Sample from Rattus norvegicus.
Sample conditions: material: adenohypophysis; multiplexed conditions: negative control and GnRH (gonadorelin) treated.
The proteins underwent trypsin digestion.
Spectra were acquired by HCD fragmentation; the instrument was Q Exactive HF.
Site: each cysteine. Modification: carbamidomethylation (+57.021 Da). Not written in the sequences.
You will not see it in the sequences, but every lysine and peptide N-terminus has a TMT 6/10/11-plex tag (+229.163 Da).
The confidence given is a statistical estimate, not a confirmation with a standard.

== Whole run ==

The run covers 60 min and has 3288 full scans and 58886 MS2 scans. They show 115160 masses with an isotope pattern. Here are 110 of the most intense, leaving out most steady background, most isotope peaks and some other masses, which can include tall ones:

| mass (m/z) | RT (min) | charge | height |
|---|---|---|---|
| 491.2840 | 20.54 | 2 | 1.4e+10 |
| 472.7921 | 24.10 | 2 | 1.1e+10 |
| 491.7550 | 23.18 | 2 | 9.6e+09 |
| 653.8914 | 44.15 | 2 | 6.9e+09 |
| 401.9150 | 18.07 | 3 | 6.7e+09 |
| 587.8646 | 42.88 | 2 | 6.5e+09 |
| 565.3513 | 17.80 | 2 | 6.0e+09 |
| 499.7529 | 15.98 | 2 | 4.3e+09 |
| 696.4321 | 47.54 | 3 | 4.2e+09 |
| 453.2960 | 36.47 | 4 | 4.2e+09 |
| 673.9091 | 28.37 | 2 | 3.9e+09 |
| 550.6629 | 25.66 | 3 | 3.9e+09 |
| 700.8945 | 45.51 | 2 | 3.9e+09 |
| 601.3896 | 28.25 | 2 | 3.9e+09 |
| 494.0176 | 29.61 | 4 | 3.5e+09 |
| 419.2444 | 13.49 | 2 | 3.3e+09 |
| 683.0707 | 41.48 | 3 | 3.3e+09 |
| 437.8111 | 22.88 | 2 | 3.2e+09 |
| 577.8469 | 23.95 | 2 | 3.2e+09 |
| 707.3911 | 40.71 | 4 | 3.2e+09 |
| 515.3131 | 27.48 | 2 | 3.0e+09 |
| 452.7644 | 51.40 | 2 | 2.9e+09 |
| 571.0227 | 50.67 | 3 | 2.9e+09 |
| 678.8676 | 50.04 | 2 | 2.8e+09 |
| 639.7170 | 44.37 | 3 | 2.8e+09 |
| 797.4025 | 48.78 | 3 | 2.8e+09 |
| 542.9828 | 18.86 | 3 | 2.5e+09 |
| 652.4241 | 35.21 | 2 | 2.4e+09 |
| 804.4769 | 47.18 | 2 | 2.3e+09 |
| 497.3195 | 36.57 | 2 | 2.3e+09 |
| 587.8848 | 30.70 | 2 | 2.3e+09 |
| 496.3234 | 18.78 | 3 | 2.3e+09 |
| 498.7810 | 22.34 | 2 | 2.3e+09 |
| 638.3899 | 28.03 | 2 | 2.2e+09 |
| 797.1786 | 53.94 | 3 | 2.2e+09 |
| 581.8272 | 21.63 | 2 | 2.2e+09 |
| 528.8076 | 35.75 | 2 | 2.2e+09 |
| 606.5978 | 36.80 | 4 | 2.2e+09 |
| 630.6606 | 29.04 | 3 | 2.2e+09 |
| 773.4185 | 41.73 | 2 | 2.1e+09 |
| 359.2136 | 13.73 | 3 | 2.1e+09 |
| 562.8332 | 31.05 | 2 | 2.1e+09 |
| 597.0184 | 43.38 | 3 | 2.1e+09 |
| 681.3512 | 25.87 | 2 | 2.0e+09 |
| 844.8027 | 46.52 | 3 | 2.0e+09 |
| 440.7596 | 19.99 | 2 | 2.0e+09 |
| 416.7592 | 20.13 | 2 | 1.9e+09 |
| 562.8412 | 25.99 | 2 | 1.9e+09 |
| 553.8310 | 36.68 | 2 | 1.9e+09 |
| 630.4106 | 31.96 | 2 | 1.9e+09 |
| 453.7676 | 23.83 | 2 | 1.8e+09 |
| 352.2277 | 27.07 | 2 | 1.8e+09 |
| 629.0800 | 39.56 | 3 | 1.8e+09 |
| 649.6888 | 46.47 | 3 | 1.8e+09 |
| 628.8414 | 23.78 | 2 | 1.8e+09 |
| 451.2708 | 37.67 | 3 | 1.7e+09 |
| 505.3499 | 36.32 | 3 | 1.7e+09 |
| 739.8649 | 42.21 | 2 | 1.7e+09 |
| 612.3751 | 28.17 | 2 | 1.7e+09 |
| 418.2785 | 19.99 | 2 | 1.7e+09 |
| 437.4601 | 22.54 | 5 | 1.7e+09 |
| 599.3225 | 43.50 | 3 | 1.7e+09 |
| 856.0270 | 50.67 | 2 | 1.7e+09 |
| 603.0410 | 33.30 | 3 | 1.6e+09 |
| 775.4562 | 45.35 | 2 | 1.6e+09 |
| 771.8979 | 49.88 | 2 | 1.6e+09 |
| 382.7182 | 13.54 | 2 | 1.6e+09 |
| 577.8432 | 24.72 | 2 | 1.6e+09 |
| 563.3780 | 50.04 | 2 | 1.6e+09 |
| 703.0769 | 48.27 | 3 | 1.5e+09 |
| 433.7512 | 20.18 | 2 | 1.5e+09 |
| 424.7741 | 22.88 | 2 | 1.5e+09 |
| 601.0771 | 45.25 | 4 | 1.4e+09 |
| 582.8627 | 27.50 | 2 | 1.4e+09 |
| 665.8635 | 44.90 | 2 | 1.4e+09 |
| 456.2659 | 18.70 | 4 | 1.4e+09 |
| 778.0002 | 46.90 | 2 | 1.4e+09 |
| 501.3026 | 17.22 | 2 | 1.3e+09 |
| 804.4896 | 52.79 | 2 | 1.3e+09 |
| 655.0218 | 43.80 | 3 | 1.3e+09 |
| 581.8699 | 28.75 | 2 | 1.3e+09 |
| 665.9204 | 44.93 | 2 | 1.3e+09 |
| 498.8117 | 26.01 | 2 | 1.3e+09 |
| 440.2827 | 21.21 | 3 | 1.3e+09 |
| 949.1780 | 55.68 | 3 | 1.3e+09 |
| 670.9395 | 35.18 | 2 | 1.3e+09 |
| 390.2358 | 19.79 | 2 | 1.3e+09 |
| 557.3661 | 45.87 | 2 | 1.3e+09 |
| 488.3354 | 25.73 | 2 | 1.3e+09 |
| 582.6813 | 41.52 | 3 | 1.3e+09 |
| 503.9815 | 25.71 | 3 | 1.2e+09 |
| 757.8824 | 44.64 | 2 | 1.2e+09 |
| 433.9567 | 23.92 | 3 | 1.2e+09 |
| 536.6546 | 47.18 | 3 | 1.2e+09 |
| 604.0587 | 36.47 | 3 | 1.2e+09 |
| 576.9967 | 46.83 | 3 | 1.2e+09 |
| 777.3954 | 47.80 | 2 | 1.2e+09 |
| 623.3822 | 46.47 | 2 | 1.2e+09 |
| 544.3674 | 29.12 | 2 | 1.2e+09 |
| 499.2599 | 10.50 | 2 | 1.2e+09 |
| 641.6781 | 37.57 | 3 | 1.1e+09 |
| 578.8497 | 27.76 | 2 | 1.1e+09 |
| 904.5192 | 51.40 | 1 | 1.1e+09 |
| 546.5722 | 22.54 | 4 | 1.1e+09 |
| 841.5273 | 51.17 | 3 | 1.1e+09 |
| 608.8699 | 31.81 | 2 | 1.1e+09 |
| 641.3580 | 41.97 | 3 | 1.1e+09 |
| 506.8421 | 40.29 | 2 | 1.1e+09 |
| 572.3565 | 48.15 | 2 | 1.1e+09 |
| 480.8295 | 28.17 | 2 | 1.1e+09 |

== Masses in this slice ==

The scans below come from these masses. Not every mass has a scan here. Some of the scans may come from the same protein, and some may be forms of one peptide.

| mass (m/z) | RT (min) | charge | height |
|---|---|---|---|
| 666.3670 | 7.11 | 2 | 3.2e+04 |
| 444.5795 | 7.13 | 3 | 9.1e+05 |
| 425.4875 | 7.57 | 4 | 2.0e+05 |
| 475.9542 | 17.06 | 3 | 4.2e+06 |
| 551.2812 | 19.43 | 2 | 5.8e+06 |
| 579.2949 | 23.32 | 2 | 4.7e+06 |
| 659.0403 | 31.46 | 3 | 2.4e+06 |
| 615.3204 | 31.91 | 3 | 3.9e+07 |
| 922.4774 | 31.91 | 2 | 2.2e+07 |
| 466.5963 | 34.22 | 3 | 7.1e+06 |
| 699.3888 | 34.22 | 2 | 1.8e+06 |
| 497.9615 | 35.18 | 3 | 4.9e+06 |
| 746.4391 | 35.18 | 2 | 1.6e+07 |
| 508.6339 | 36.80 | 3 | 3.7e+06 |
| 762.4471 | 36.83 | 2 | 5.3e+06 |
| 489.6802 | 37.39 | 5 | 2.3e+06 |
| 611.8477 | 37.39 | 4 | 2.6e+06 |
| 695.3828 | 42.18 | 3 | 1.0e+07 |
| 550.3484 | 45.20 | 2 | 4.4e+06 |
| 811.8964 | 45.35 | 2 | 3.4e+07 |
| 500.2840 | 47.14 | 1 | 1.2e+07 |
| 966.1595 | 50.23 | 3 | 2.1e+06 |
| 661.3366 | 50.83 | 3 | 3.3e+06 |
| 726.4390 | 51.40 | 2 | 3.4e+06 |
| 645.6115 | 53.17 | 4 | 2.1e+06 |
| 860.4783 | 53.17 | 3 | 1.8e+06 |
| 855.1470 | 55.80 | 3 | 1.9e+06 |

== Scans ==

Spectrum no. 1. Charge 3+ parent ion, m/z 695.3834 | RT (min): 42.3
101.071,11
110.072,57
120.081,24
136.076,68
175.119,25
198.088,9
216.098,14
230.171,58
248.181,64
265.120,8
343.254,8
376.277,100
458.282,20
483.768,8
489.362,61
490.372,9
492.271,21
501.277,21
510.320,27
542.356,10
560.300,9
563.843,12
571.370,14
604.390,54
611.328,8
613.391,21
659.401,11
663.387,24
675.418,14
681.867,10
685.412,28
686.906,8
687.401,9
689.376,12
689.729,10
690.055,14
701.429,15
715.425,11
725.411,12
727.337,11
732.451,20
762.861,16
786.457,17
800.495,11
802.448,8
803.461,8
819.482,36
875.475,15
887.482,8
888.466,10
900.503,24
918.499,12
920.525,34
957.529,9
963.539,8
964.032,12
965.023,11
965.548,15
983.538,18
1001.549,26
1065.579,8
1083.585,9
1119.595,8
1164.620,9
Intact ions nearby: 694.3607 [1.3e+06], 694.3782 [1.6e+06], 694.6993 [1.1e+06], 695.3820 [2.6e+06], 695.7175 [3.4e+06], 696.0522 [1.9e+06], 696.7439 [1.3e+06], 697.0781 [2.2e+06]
Best hit: LDINTNTYTSQDLK
Reliability: 99%
Other possibilities: none
Protein: Nucleotide exchange factor SIL1 (Sil1, Q6P6S4)
Matched peaks:
m/z 101.071: immonium Q
m/z 136.076: immonium Y
m/z 198.088: NT-H2O internal
m/z 216.098: NT internal
m/z 230.171: cleaved tag
m/z 265.120: TY internal
m/z 343.254: b1
m/z 376.277: y1
m/z 458.282: b2
m/z 489.362: y2
m/z 571.370: b3
m/z 604.390: y3
m/z 685.412: b4
m/z 689.376: p-H2O+++
m/z 715.425: y4-NH3
m/z 732.451: y4
m/z 786.457: b5
m/z 802.448: y5-NH3
m/z 819.482: y5
m/z 900.503: b6
m/z 920.525: y6
m/z 983.538: b7-H2O
m/z 1001.549: b7
m/z 1065.579: y7-H2O
m/z 1083.585: y7
m/z 1164.620: b8

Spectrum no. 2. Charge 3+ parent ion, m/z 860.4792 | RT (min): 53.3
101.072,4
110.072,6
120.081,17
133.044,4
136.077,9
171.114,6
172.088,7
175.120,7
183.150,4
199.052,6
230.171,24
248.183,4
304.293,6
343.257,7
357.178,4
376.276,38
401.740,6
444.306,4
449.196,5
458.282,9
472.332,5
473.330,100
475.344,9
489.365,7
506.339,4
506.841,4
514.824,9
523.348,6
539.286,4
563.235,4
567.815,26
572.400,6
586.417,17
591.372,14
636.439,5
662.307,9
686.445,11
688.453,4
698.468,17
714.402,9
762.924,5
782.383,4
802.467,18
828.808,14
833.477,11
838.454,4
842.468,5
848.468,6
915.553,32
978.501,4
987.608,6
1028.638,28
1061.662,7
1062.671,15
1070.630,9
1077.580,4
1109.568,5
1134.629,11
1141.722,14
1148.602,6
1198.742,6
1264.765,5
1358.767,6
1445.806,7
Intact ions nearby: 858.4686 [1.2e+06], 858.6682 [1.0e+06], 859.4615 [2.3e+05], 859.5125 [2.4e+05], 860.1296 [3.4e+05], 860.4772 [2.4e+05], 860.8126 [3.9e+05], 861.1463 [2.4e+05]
Best hit: LTFPGGLLIGCSPGFM[+15.9949]NVPK
Reliability: 99%
Other possibilities: none
Protein: Electron transfer flavoprotein-ubiquinone oxidoreductase, mitochondrial (Etfdh, Q6UPE1)
Matched peaks:
m/z 120.081: immonium F
m/z 133.044: immonium C(cam)
m/z 171.114: GL internal
m/z 230.171: cleaved tag
m/z 343.257: b1
m/z 376.276: y1
m/z 444.306: b2
m/z 473.330: y2
m/z 567.815: y8++
m/z 572.400: y3
m/z 591.372: b3
m/z 686.445: y4
m/z 802.467: b6
m/z 833.477: y5
m/z 915.553: b7
m/z 1028.638: b8
m/z 1070.630: y8-CH4SO
m/z 1134.629: y8
m/z 1141.722: b9
m/z 1198.742: b10
m/z 1358.767: b11
m/z 1445.806: b12

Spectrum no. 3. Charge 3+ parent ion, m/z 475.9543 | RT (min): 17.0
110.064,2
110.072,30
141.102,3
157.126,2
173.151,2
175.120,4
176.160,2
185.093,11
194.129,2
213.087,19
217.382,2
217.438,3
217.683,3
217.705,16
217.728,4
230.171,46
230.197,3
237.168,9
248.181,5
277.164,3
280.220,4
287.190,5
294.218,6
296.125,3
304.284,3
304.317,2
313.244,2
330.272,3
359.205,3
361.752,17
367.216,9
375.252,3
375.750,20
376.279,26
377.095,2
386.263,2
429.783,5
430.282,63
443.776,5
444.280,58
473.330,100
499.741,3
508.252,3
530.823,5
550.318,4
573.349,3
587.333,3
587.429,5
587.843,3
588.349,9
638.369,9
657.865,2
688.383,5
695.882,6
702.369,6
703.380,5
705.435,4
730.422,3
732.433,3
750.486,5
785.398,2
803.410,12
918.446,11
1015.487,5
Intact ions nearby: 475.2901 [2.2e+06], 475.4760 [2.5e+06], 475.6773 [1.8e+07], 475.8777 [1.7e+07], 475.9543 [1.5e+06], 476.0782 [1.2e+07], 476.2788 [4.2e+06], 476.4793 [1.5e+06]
Best hit: no reliable match

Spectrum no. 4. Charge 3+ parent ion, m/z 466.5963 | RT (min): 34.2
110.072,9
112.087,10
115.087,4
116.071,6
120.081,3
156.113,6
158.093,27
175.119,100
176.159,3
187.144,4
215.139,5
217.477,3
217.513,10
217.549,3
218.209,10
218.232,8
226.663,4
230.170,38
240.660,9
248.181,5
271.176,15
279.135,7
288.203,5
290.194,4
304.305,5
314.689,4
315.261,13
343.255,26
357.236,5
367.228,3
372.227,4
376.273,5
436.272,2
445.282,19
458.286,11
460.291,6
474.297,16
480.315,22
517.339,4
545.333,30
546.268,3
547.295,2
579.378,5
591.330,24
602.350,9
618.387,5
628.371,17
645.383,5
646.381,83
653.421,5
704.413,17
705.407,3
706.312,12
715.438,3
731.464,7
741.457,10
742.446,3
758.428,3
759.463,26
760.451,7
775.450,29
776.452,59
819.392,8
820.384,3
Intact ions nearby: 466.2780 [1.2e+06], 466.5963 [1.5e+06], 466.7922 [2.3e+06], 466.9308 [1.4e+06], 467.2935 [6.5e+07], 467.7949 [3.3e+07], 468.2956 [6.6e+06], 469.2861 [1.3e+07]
Best hit: LHVLCQGWR
Reliability: 99%
Other possibilities: none
Protein: Elongator complex protein 1 (Elp1, Q8VHU4)
Matched peaks:
m/z 110.072: immonium H
m/z 112.087: immonium R-NH3
m/z 158.093: y1-NH3
m/z 175.119: y1
m/z 230.170: cleaved tag
m/z 240.660: b2++
m/z 290.194: b3++
m/z 315.261: a1
m/z 343.255: b1
m/z 480.315: b2
m/z 546.268: y4
m/z 579.378: b3
m/z 706.312: y5
m/z 819.392: y6

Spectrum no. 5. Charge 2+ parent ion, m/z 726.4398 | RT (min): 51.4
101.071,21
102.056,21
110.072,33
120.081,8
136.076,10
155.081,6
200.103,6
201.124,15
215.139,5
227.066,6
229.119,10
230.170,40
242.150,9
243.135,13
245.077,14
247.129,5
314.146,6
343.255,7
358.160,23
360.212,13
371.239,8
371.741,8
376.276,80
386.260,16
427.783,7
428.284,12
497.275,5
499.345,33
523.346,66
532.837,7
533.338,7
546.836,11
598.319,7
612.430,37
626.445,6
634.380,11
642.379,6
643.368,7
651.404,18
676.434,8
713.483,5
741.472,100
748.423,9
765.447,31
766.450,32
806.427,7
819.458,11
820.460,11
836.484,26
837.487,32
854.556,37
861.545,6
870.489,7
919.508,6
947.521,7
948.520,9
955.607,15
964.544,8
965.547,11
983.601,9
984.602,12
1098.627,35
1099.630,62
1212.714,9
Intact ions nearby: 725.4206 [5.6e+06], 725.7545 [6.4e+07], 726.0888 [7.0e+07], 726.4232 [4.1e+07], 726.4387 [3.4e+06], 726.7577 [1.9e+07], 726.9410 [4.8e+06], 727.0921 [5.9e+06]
Best hit: unassigned
A peptide near this m/z would explain some peaks: GVLLEIEDLQANQFK/3 at m/z 725.75, with y1 376.276, b2 386.260, b3 499.345, y2 523.346, b4 612.430, y3 651.404, b5 741.472, y4 765.447, y5 836.484, b6 854.556, y6 964.544, b7 983.601, b8 1098.627

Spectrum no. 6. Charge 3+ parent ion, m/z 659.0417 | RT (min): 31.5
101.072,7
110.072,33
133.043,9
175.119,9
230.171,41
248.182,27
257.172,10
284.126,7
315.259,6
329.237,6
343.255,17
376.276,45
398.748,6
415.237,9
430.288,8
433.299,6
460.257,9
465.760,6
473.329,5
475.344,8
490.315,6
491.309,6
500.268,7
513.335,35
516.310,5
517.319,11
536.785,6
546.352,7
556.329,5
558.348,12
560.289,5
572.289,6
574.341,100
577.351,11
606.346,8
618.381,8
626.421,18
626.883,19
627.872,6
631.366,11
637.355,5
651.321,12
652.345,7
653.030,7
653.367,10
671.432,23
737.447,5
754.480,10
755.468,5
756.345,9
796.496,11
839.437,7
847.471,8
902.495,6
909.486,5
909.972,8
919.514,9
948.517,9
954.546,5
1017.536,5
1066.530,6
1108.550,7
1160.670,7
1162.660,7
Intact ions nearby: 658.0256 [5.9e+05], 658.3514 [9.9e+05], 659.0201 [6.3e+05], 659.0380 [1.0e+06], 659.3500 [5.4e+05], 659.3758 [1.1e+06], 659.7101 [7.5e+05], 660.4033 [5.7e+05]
Best hit: GTVTSTATCIQLHK
Reliability: 95%
Other possibilities: none
Protein: Disco-interacting protein 2 homolog A (Dip2a, F1LZ43)
Matched peaks:
m/z 101.072: immonium Q
m/z 110.072: immonium H
m/z 133.043: immonium C(cam)
m/z 230.171: cleaved tag
m/z 257.172: y2++
m/z 376.276: y1
m/z 513.335: y2
m/z 626.421: y3
m/z 653.030: p-H2O+++
m/z 653.367: p-NH3+++
m/z 737.447: y4-NH3
m/z 754.480: y4
m/z 847.471: b7
m/z 948.517: b8
m/z 1108.550: b9

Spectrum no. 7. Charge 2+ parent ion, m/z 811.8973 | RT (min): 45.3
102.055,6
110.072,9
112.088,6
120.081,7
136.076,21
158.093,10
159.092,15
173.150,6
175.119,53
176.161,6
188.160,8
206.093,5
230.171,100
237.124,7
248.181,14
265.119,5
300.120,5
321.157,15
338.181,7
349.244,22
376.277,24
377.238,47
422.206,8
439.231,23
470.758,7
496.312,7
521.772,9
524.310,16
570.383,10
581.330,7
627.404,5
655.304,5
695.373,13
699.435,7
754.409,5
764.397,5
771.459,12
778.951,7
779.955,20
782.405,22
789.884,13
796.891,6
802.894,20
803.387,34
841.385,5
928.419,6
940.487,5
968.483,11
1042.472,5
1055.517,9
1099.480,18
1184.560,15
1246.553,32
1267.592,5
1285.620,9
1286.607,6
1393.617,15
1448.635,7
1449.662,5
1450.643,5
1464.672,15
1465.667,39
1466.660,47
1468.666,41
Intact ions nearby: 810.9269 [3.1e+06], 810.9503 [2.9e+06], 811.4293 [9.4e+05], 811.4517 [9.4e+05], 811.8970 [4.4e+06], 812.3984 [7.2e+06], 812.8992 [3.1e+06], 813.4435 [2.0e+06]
Best hit: FFGNSWSETYR
Reliability: 99%
Other possibilities: none
Protein: Aflatoxin B1 aldehyde reductase member 2 (Akr7a2, Q8CG45)
Matched peaks:
m/z 102.055: immonium E
m/z 112.088: immonium R-NH3
m/z 120.081: immonium F
m/z 136.076: immonium Y
m/z 158.093: y1-NH3
m/z 159.092: immonium W
m/z 175.119: y1
m/z 230.171: cleaved tag
m/z 237.124: TY-CO internal
m/z 265.119: TY internal
m/z 321.157: y2-NH3
m/z 338.181: y2
m/z 349.244: a1
m/z 377.238: b1
m/z 422.206: y3-NH3
m/z 439.231: y3
m/z 496.312: a2
m/z 524.310: b2
m/z 581.330: b3
m/z 655.304: y5
m/z 695.373: b4
m/z 754.409: a5
m/z 764.397: b5-H2O
m/z 782.405: b5
m/z 802.894: p-H2O++
m/z 803.387: p-NH3++
m/z 841.385: y6
m/z 928.419: y7
m/z 940.487: a6
m/z 968.483: b6
m/z 1055.517: b7
m/z 1099.480: y9
m/z 1184.560: b8
m/z 1246.553: y10
m/z 1267.592: b9-H2O

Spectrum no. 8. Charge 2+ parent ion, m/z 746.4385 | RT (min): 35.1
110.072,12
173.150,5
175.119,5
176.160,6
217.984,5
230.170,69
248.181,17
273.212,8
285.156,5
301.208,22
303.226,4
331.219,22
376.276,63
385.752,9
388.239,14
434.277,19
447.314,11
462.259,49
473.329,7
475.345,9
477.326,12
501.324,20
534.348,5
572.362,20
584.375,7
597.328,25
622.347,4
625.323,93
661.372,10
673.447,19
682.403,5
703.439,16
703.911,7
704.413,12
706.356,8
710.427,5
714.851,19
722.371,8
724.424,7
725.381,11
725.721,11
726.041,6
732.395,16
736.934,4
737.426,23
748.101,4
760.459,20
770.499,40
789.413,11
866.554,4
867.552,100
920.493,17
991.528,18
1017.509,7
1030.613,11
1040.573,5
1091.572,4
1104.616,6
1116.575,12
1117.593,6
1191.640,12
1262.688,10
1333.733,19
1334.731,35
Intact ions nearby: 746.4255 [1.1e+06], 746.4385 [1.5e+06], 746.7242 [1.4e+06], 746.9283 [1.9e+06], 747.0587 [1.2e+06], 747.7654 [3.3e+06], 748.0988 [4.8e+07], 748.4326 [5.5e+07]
Best hit: TMYPPPVTK
Reliability: 99%
Other possibilities: none
Protein: Elongator complex protein 1 (Elp1, Q8VHU4)
Matched peaks:
m/z 230.170: cleaved tag
m/z 303.226: a1
m/z 331.219: b1
m/z 376.276: y1
m/z 385.752: y5++
m/z 434.277: y6++
m/z 462.259: b2
m/z 477.326: y2
m/z 597.328: a3
m/z 625.323: b3
m/z 673.447: y4
m/z 722.371: b4
m/z 737.426: p-H2O++
m/z 770.499: y5
m/z 867.552: y6
m/z 1030.613: y7

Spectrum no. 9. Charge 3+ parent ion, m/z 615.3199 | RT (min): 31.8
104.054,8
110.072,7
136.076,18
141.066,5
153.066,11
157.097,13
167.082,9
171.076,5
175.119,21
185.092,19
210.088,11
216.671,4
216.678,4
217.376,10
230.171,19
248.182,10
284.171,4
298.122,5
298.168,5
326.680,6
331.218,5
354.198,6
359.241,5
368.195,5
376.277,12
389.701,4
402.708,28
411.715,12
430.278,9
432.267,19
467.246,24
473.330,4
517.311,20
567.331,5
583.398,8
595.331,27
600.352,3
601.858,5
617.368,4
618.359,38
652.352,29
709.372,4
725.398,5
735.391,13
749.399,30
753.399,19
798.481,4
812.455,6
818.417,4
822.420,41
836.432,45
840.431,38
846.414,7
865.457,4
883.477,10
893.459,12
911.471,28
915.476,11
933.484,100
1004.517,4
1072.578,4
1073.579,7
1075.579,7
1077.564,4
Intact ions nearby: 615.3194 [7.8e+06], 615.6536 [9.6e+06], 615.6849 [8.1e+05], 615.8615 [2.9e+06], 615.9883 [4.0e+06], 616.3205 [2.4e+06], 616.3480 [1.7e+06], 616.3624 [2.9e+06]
Best hit: TTYGTSAPSMTSAALR
Reliability: 99%
Other possibilities: none
Protein: Aflatoxin B1 aldehyde reductase member 2 (Akr7a2, Q8CG45)
Matched peaks:
m/z 104.054: immonium M
m/z 136.076: immonium Y
m/z 157.097: PS-CO internal
m/z 167.082: PS-H2O internal
m/z 175.119: y1
m/z 185.092: PS internal
m/z 230.171: cleaved tag
m/z 331.218: b1
m/z 359.241: y3
m/z 430.278: y4
m/z 432.267: b2
m/z 467.246: y9++
m/z 517.311: y5
m/z 567.331: a3
m/z 595.331: b3
m/z 600.352: y6-H2O
m/z 618.359: y6
m/z 652.352: b4
m/z 735.391: b5-H2O
m/z 749.399: y7
m/z 753.399: b5
m/z 818.417: y8-H2O
m/z 822.420: b6-H2O
m/z 836.432: y8
m/z 840.431: b6
m/z 883.477: a7
m/z 893.459: b7-H2O
m/z 911.471: b7
m/z 915.476: y9-H2O
m/z 933.484: y9
m/z 1004.517: y10

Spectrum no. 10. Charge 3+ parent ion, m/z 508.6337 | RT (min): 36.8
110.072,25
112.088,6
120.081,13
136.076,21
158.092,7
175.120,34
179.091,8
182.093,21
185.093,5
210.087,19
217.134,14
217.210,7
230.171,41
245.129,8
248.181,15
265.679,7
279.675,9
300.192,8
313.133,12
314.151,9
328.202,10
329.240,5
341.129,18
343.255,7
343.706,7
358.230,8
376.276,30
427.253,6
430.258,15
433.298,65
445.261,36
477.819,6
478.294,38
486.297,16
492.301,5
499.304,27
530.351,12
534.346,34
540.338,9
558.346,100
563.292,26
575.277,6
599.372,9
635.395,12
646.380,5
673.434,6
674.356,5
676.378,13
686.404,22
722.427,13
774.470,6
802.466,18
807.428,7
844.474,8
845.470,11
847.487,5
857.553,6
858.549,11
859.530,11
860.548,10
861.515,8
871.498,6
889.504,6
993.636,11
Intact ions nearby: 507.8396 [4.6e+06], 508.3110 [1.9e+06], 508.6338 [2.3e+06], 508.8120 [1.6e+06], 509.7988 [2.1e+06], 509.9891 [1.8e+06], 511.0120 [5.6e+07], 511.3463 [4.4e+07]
Best hit: QSLPFSTTGK
Reliability: 99%
Other possibilities: none
Protein: Elongator complex protein 1 (Elp1, Q8VHU4)
Matched peaks:
m/z 120.081: immonium F
m/z 230.171: cleaved tag
m/z 358.230: b1
m/z 376.276: y1
m/z 427.253: b2-H2O
m/z 433.298: y2
m/z 445.261: b2
m/z 530.351: a3
m/z 534.346: y3
m/z 540.338: b3-H2O
m/z 558.346: b3
m/z 635.395: y4
m/z 722.427: y5
m/z 774.470: a5
m/z 802.466: b5
m/z 889.504: b6

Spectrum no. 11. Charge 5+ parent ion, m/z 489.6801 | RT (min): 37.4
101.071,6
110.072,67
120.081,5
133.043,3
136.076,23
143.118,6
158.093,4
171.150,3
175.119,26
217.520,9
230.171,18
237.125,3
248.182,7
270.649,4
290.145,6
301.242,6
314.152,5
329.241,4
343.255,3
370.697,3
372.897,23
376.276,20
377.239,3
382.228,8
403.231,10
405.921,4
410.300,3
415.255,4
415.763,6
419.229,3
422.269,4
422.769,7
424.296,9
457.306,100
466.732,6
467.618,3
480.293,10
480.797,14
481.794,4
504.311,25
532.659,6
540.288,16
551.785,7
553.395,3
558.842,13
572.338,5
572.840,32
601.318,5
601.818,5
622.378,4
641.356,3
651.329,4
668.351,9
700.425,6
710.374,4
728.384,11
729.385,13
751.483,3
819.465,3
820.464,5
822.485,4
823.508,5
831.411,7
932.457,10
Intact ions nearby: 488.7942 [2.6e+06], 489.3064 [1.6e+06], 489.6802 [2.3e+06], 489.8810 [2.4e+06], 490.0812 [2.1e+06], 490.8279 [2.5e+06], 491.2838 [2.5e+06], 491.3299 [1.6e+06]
Best hit: KFICHVVGITYQHIDR
Reliability: 99%
Other possibilities: none
Protein: Eukaryotic translation initiation factor 3, subunit 12 (Predicted), isoform CRA_b (Eif3s12_predicted, A6J9M4)
Matched peaks:
m/z 101.071: immonium Q
m/z 110.072: immonium H
m/z 120.081: immonium F
m/z 133.043: immonium C(cam)
m/z 136.076: immonium Y
m/z 158.093: y1-NH3
m/z 175.119: y1
m/z 230.171: cleaved tag
m/z 270.649: y4++
m/z 290.145: y2
m/z 382.228: b5+++
m/z 403.231: y3
m/z 415.255: b6+++
m/z 424.296: b3++
m/z 466.732: y7++
m/z 504.311: b4++
m/z 540.288: y4
m/z 551.785: y9++
m/z 572.840: b5++
m/z 601.318: y10++
m/z 601.818: y10++ isotope
m/z 622.378: b6++
m/z 651.329: y5-NH3
m/z 668.351: y5
m/z 700.425: b8++
m/z 710.374: y12-H2O++
m/z 831.411: y6
m/z 932.457: y7

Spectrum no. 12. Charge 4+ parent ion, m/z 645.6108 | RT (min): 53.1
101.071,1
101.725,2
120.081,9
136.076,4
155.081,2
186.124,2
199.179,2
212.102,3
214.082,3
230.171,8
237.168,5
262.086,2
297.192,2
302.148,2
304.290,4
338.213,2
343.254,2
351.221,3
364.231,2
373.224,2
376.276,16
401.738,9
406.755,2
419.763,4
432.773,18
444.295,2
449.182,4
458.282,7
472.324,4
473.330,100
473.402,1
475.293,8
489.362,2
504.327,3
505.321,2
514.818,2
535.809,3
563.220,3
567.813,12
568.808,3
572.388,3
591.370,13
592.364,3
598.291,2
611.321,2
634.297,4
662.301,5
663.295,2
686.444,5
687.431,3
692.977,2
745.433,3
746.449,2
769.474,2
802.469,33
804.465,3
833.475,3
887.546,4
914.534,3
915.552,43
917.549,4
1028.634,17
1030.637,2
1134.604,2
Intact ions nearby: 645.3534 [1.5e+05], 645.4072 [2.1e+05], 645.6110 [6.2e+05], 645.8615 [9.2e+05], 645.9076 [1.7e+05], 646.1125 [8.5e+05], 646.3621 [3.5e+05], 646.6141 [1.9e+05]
The same neutral mass as scan 2, at another charge and at about the same time. Shared peaks include scan 2's b7, b8, y1, y2, y4, y5, y8 and y8++.
Best hit: LTFPGGLLIGCSPGFM[+15.9949]NVPK
Reliability: 99%
Other possibilities: none
Protein: Electron transfer flavoprotein-ubiquinone oxidoreductase, mitochondrial (Etfdh, Q6UPE1)
Matched peaks:
m/z 120.081: immonium F
m/z 155.081: PG internal
m/z 212.102: PGG internal
m/z 230.171: cleaved tag
m/z 237.168: y2++
m/z 262.086: M[+15.9949]N internal
m/z 302.148: FPG internal
m/z 343.254: b1
m/z 376.276: y1
m/z 449.182: PGFM[+15.9949] internal
m/z 473.330: y2
m/z 535.809: y8-CH4SO++
m/z 567.813: y8++
m/z 591.370: b3
m/z 611.321: y9++
m/z 662.301: PGFM[+15.9949]NV internal
m/z 686.444: y4
m/z 769.474: y5-CH4SO
m/z 802.469: b6
m/z 833.475: y5
m/z 915.552: b7
m/z 1028.634: b8
m/z 1134.604: y8

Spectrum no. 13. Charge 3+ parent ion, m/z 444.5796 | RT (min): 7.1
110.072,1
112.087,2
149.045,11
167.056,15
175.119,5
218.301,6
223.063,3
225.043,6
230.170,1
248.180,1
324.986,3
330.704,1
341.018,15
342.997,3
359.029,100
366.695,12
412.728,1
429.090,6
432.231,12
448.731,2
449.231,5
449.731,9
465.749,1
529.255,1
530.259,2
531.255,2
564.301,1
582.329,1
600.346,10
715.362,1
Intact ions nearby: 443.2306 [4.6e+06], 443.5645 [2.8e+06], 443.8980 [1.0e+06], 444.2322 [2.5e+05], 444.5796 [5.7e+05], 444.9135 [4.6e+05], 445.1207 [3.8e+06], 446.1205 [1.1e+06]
Best hit: RGSSDPTVQR
Reliability: 90%
Other possibilities: none
Protein: C-type lectin domain containing 16A (Clec16a, A0A8I5ZW56)
Matched peaks:
m/z 112.087: immonium R-NH3
m/z 175.119: y1
m/z 230.170: cleaved tag
m/z 366.695: b5++
m/z 465.749: b7++
m/z 582.329: y5-H2O
m/z 600.346: y5

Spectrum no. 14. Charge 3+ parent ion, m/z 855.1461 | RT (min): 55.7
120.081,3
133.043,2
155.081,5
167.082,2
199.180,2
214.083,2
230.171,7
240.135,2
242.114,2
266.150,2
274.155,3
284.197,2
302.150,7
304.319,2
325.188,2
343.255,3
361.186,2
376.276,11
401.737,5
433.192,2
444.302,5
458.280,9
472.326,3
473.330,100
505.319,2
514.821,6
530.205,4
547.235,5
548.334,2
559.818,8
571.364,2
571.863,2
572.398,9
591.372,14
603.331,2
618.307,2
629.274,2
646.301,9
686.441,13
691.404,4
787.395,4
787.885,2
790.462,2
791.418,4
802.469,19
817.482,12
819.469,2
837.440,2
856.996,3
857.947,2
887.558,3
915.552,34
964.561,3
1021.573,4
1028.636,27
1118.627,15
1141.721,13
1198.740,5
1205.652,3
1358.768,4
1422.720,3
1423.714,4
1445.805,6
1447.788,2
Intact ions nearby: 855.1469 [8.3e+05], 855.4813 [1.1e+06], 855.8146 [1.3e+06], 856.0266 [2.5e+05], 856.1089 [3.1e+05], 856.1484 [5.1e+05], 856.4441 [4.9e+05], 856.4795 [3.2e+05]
Against scan 12, this peptide measures about 16.00 Da lighter. Recurring here: that scan's b1, b3, b6, b7, b8, y1, y2 and y4. Moved by the same mass, divided by the ion's charge: that scan's y5 to 817.482, y8 to 1118.627, y8++ to 559.818, y9++ to 603.331.
Best hit: LTFPGGLLIGCSPGFMNVPK
Reliability: 99%
Other possibilities: none
Protein: Electron transfer flavoprotein-ubiquinone oxidoreductase, mitochondrial (Etfdh, Q6UPE1)
Matched peaks:
m/z 120.081: immonium F
m/z 133.043: immonium C(cam)
m/z 155.081: PG internal
m/z 230.171: cleaved tag
m/z 242.114: SPG internal
m/z 284.197: GLL internal
m/z 302.150: FPG internal
m/z 325.188: PGGL internal
m/z 343.255: b1
m/z 376.276: y1
m/z 433.192: PGFM internal
m/z 444.302: b2
m/z 473.330: y2
m/z 547.235: PGFMN internal
m/z 559.818: y8++
m/z 572.398: y3
m/z 591.372: b3
m/z 603.331: y9++
m/z 646.301: PGFMNV internal
m/z 686.441: y4
m/z 802.469: b6
m/z 817.482: y5
m/z 887.558: a7
m/z 915.552: b7
m/z 1021.573: y7
m/z 1028.636: b8
m/z 1118.627: y8
m/z 1141.721: b9
m/z 1198.740: b10
m/z 1205.652: y9
m/z 1358.768: b11
m/z 1422.720: y11
m/z 1423.714: y11 isotope
m/z 1445.805: b12

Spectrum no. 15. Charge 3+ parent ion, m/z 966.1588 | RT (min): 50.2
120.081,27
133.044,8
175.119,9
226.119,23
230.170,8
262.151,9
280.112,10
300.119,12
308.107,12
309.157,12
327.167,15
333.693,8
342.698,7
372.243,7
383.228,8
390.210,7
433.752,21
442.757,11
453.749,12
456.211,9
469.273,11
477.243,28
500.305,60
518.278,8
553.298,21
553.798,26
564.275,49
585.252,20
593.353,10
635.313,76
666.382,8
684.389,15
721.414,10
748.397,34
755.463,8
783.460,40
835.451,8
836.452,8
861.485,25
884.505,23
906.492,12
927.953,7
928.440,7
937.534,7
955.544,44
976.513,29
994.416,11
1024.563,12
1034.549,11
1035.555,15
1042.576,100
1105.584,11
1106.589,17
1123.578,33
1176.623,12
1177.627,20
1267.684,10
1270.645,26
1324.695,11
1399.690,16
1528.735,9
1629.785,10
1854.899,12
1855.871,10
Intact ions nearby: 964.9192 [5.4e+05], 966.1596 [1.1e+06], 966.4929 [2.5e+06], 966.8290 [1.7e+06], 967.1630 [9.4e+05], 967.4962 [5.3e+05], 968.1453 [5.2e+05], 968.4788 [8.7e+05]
Best hit: AAQPSVTASPQTEEFFDLIASSQSR
Reliability: 99%
Other possibilities: none
Protein: G-protein-signaling modulator 1 (Gpsm1, Q9R080)
Matched peaks:
m/z 120.081: immonium F
m/z 175.119: y1
m/z 226.119: QP internal
m/z 230.170: cleaved tag
m/z 262.151: y2
m/z 309.157: y6-H2O++
m/z 327.167: PQT internal
m/z 372.243: b2
m/z 390.210: y3
m/z 456.211: PQTE internal
m/z 477.243: y4
m/z 500.305: b3
m/z 564.275: y5
m/z 585.252: PQTEE internal
m/z 635.313: y6
m/z 666.382: b5-H2O
m/z 684.389: b5
m/z 748.397: y7
m/z 755.463: a6
m/z 783.460: b6
m/z 861.485: y8
m/z 884.505: b7
m/z 927.953: y16++
m/z 937.534: b8-H2O
m/z 955.544: b8
m/z 976.513: y9
m/z 1024.563: b9-H2O
m/z 1042.576: b9
m/z 1123.578: y10
m/z 1267.684: b11
m/z 1270.645: y11
m/z 1399.690: y12
m/z 1528.735: y13
m/z 1629.785: y14
m/z 1854.899: y16

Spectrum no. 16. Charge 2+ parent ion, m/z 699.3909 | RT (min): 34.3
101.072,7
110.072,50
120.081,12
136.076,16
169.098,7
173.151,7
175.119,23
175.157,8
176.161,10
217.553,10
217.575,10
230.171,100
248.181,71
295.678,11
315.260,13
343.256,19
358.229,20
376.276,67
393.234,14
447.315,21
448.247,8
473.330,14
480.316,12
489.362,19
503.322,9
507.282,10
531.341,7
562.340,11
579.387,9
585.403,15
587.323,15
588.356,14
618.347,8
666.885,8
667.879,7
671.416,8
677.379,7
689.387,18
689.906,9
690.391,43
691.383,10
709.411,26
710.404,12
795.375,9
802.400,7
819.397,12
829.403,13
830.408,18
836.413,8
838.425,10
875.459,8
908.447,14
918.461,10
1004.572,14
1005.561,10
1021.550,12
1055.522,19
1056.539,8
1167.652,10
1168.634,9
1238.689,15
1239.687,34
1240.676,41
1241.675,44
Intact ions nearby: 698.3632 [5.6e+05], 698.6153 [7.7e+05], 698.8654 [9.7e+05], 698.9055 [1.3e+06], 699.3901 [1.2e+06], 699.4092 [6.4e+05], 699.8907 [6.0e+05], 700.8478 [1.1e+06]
The same neutral mass as scan 4, in a different charge state and at about the same time. Shared peaks include that scan's b1, b2, b3, y1 and y6.
Best hit: LHVLCQGWR
Reliability: 95%
Other possibilities: none
Protein: Elongator complex protein 1 (Elp1, Q8VHU4)
Matched peaks:
m/z 101.072: immonium Q
m/z 110.072: immonium H
m/z 175.119: y1
m/z 230.171: cleaved tag
m/z 315.260: a1
m/z 343.256: b1
m/z 480.316: b2
m/z 579.387: b3
m/z 690.391: p-H2O++
m/z 819.397: y6
m/z 918.461: y7
m/z 1055.522: y8

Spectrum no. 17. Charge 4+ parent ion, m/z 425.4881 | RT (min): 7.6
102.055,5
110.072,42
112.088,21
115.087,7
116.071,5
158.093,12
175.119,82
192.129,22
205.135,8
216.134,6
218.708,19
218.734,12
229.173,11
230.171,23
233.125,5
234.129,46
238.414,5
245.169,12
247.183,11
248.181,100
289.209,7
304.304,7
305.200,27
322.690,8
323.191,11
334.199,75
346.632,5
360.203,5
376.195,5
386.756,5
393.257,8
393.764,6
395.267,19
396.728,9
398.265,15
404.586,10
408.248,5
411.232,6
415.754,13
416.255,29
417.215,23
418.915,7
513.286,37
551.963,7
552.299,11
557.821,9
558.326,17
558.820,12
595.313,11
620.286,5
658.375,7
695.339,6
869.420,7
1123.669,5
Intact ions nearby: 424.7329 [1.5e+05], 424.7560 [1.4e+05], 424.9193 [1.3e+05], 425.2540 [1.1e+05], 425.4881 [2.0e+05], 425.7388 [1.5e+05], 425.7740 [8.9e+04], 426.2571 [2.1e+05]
Best hit: no confident match

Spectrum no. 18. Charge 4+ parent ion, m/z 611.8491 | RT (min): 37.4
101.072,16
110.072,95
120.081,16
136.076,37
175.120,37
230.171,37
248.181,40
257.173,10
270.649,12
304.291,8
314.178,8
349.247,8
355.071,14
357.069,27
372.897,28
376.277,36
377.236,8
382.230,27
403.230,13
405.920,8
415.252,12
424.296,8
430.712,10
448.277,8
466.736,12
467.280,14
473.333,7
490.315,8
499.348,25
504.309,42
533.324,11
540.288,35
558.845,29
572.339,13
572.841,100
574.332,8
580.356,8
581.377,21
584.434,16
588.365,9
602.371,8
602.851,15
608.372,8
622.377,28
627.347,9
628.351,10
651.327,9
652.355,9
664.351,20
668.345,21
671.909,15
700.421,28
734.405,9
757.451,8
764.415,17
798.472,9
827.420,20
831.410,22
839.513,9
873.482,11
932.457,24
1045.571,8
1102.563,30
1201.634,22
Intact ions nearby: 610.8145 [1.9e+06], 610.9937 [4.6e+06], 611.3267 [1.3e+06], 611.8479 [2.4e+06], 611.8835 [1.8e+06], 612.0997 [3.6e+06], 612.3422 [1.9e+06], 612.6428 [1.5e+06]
The same neutral mass as scan 11, in a different charge state and at about the same time. Recurring here: scan 11's y1, y3, y4, y4++, y5, y6, y7 and y7++.
Best hit: KFICHVVGITYQHIDR
Reliability: 99%
Other possibilities: none
Protein: Eukaryotic translation initiation factor 3, subunit 12 (Predicted), isoform CRA_b (Eif3s12_predicted, A6J9M4)
Matched peaks:
m/z 101.072: immonium Q
m/z 110.072: immonium H
m/z 120.081: immonium F
m/z 136.076: immonium Y
m/z 175.120: y1
m/z 230.171: cleaved tag
m/z 270.649: y4++
m/z 382.230: b5+++
m/z 403.230: y3
m/z 415.252: b6+++
m/z 424.296: b3++
m/z 448.277: b7+++
m/z 466.736: y7++
m/z 467.280: b8+++
m/z 504.309: b4++
m/z 540.288: y4
m/z 572.841: b5++
m/z 622.377: b6++
m/z 651.327: y5-NH3
m/z 668.345: y5
m/z 671.909: b7++
m/z 700.421: b8++
m/z 798.472: b10-H2O++
m/z 831.410: y6
m/z 932.457: y7
m/z 1102.563: y9
m/z 1201.634: y10

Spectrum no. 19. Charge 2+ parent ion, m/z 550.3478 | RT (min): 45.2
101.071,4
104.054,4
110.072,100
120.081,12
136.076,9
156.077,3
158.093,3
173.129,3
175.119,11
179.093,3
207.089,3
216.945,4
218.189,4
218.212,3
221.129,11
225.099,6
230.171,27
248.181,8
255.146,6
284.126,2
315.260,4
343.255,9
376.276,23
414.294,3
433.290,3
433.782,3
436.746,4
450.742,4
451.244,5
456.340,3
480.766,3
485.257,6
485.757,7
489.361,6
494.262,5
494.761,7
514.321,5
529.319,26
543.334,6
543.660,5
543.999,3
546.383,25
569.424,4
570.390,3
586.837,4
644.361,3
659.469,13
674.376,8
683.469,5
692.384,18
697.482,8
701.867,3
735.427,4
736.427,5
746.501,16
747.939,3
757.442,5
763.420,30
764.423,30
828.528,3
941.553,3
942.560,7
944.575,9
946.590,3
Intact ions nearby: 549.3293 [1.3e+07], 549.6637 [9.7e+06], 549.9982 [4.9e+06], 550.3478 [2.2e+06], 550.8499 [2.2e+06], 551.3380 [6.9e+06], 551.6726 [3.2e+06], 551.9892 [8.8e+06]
Best hit: LILQMPR
Reliability: 65%
Other possibilities: LIIQMPR, probability 25%
Mass alone cannot separate the I and L versions.
Protein: Elongator complex protein 1 (Elp1, Q8VHU4) (or a close relative)
Matched peaks for the leading candidate:
m/z 101.071: immonium Q
m/z 104.054: immonium M
m/z 158.093: y1-NH3
m/z 175.119: y1
m/z 230.171: cleaved tag
m/z 255.146: y2-NH3
m/z 315.260: a1
m/z 343.255: b1
m/z 456.340: b2
m/z 569.424: b3
m/z 644.361: y5
m/z 697.482: b4
m/z 757.442: y6
m/z 828.528: b5

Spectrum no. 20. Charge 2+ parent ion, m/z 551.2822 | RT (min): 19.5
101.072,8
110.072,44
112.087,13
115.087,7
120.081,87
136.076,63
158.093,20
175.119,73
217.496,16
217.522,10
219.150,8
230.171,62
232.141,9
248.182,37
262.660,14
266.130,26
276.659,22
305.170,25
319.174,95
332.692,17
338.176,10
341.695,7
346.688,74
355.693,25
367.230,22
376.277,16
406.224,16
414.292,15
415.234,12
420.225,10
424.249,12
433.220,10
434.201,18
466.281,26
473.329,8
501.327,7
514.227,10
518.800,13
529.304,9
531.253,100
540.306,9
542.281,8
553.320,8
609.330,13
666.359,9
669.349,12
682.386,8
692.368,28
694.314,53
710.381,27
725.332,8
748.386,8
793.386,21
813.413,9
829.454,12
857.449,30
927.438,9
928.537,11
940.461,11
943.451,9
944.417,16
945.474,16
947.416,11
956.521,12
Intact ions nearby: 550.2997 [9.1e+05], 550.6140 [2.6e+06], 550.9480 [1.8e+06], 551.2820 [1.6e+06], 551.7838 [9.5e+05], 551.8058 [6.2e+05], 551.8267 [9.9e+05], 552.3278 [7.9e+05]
Best hit: FYESGNR
Reliability: 98%
Other possibilities: none
Protein: Acyl-coenzyme A thioesterase MBLAC2 (Mblac2, D4A249)
Matched peaks:
m/z 112.087: immonium R-NH3
m/z 120.081: immonium F
m/z 136.076: immonium Y
m/z 158.093: y1-NH3
m/z 175.119: y1
m/z 230.171: cleaved tag
m/z 433.220: y4
m/z 540.306: b2
m/z 542.281: p-H2O++
m/z 669.349: b3
m/z 725.332: y6
m/z 813.413: b5
m/z 927.438: b6
Another precursor seems to contribute: HGQGTFVYPDGSR/3 at m/z 550.61, with y3 319.174, y4 434.201, y5 531.253, b5 710.381, y7 793.386, b6 857.449, y8 940.461, b7 956.521

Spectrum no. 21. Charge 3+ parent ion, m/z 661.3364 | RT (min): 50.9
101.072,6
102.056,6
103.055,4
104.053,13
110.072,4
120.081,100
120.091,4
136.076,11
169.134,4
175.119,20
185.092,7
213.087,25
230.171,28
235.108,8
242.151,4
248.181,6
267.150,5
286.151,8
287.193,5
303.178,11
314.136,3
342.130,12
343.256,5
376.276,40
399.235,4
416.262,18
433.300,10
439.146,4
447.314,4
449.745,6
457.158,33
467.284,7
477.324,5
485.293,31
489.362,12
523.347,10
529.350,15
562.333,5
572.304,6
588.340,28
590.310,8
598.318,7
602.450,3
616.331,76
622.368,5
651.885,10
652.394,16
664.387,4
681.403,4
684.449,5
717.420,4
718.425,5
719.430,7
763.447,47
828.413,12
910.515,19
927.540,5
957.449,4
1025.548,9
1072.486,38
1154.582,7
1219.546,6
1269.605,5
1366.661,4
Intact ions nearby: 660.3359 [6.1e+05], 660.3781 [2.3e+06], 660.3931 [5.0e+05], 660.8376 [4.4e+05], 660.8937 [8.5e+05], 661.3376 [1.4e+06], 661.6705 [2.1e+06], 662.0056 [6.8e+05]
Best hit: GPTMPDEDFFSLIQR
Reliability: 99%
Other possibilities: none
Protein: G-protein-signaling modulator 1 (Gpsm1, Q9R080)
Matched peaks:
m/z 101.072: immonium Q
m/z 102.056: immonium E
m/z 104.053: immonium M
m/z 120.081: immonium F
m/z 175.119: y1
m/z 185.092: PD-CO internal
m/z 213.087: PD internal
m/z 230.171: cleaved tag
m/z 235.108: FS internal
m/z 242.151: IQ internal
m/z 286.151: y2-NH3
m/z 287.193: b1
m/z 303.178: y2
m/z 342.130: PDE internal
m/z 399.235: y3-NH3
m/z 416.262: y3
m/z 457.158: PDED internal
m/z 467.284: b3-H2O
m/z 485.293: b3
m/z 529.350: y4
m/z 588.340: a4
m/z 598.318: b4-H2O
m/z 616.331: b4
m/z 763.447: y6
m/z 828.413: b6
m/z 910.515: y7
m/z 957.449: b7
m/z 1025.548: y8
m/z 1072.486: b8
m/z 1154.582: y9
m/z 1219.546: b9
m/z 1269.605: y10
m/z 1366.661: y11

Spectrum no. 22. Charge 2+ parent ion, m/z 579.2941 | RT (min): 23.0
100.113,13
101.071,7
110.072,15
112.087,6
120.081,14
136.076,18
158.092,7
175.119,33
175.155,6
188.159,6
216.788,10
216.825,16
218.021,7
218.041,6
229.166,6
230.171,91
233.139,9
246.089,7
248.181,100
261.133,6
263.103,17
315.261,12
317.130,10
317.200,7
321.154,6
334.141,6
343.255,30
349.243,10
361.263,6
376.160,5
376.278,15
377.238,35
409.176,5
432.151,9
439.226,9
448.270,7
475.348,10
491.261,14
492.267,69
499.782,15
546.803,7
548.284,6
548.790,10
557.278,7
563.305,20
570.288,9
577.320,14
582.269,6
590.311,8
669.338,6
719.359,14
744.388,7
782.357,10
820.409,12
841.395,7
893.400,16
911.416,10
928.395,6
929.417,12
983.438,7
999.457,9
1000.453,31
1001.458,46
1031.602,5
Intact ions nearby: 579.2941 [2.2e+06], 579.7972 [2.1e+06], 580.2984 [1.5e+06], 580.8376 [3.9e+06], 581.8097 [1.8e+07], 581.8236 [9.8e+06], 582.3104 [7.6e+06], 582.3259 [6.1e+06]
Relative to scan 7, the neutral mass is about 465.21 Da lighter. Recurring here: that scan's y1, y3 and y6. Moved by the same mass: that scan's b5 to 317.200 (b1 here), b7 to 590.311 (b3 here), b8 to 719.359 (b4 here).
Best hit: SWSETYR
Reliability: 50%
Other possibilities: none
Protein: Aflatoxin B1 aldehyde reductase member 2 (Akr7a2, Q8CG45), if the peptide is right
Matched peaks:
m/z 112.087: immonium R-NH3
m/z 136.076: immonium Y
m/z 158.092: y1-NH3
m/z 175.119: y1
m/z 230.171: cleaved tag
m/z 317.200: b1
m/z 321.154: y2-NH3
m/z 439.226: y3
m/z 570.288: p-H2O++
m/z 590.311: b3
m/z 719.359: b4
m/z 820.409: b5
m/z 841.395: y6

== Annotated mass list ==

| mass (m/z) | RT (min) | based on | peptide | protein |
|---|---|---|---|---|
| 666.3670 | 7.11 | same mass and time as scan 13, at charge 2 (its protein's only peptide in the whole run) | RGSSDPTVQR | Clec16a (rests on one peptide) |
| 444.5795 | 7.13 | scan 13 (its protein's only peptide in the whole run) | RGSSDPTVQR | Clec16a (rests on one peptide) |
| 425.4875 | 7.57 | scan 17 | no label | - |
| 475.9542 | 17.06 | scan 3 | no label | - |
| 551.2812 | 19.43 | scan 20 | FYESGNR | Mblac2 |
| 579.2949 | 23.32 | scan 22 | SWSETYR (uncertain) | Akr7a2, if the peptide is right |
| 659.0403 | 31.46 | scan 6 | GTVTSTATCIQLHK | Dip2a |
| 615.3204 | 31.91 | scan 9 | TTYGTSAPSMTSAALR | Akr7a2 |
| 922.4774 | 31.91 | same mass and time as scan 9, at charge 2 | TTYGTSAPSMTSAALR | Akr7a2 |
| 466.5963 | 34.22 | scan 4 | LHVLCQGWR | Elp1 |
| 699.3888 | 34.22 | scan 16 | LHVLCQGWR | Elp1 |
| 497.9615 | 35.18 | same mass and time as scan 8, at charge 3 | TMYPPPVTK | Elp1 |
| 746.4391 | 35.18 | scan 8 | TMYPPPVTK | Elp1 |
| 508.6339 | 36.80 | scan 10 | QSLPFSTTGK | Elp1 |
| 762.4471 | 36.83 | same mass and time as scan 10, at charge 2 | QSLPFSTTGK | Elp1 |
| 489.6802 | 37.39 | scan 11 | KFICHVVGITYQHIDR | Eukaryotic translation initiation factor 3, subunit 12 (Predicted), isoform CRA_b (A6J9M4) |
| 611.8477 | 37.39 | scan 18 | KFICHVVGITYQHIDR | Eukaryotic translation initiation factor 3, subunit 12 (Predicted), isoform CRA_b (A6J9M4) |
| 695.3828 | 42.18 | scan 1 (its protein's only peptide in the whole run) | LDINTNTYTSQDLK | Sil1 (rests on one peptide) |
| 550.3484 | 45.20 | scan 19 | LILQMPR (I or L uncertain) | Elp1 (or a close relative) |
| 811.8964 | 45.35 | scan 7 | FFGNSWSETYR | Akr7a2 |
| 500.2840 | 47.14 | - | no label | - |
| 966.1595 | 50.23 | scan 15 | AAQPSVTASPQTEEFFDLIASSQSR | Gpsm1 |
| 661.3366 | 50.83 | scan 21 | GPTMPDEDFFSLIQR | Gpsm1 |
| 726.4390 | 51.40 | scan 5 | no label | - |
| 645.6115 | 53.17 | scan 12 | LTFPGGLLIGCSPGFM[+15.9949]NVPK | Etfdh |
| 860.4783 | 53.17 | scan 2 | LTFPGGLLIGCSPGFM[+15.9949]NVPK | Etfdh |
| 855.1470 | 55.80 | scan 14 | LTFPGGLLIGCSPGFMNVPK | Etfdh |

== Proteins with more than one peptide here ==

- Scans 4, 8, 10, 16 and 19: 4 peptides of Elongator complex protein 1 (Elp1, Q8VHU4). These scans cover residues 334-343, 359-367, 706-712 and 794-802 of its 1331 residues. 1 of the peptides could also come from a close relative.
- Scans 7 and 9: 2 peptides of Aflatoxin B1 aldehyde reductase member 2 (Akr7a2, Q8CG45). These scans cover residues 259-269 and 290-305 of its 367 residues. Scan 22 may belong here too.
- Scans 15 and 21: 2 peptides of G-protein-signaling modulator 1 (Gpsm1, Q9R080). These scans cover residues 535-559 and 623-637 of its 673 residues.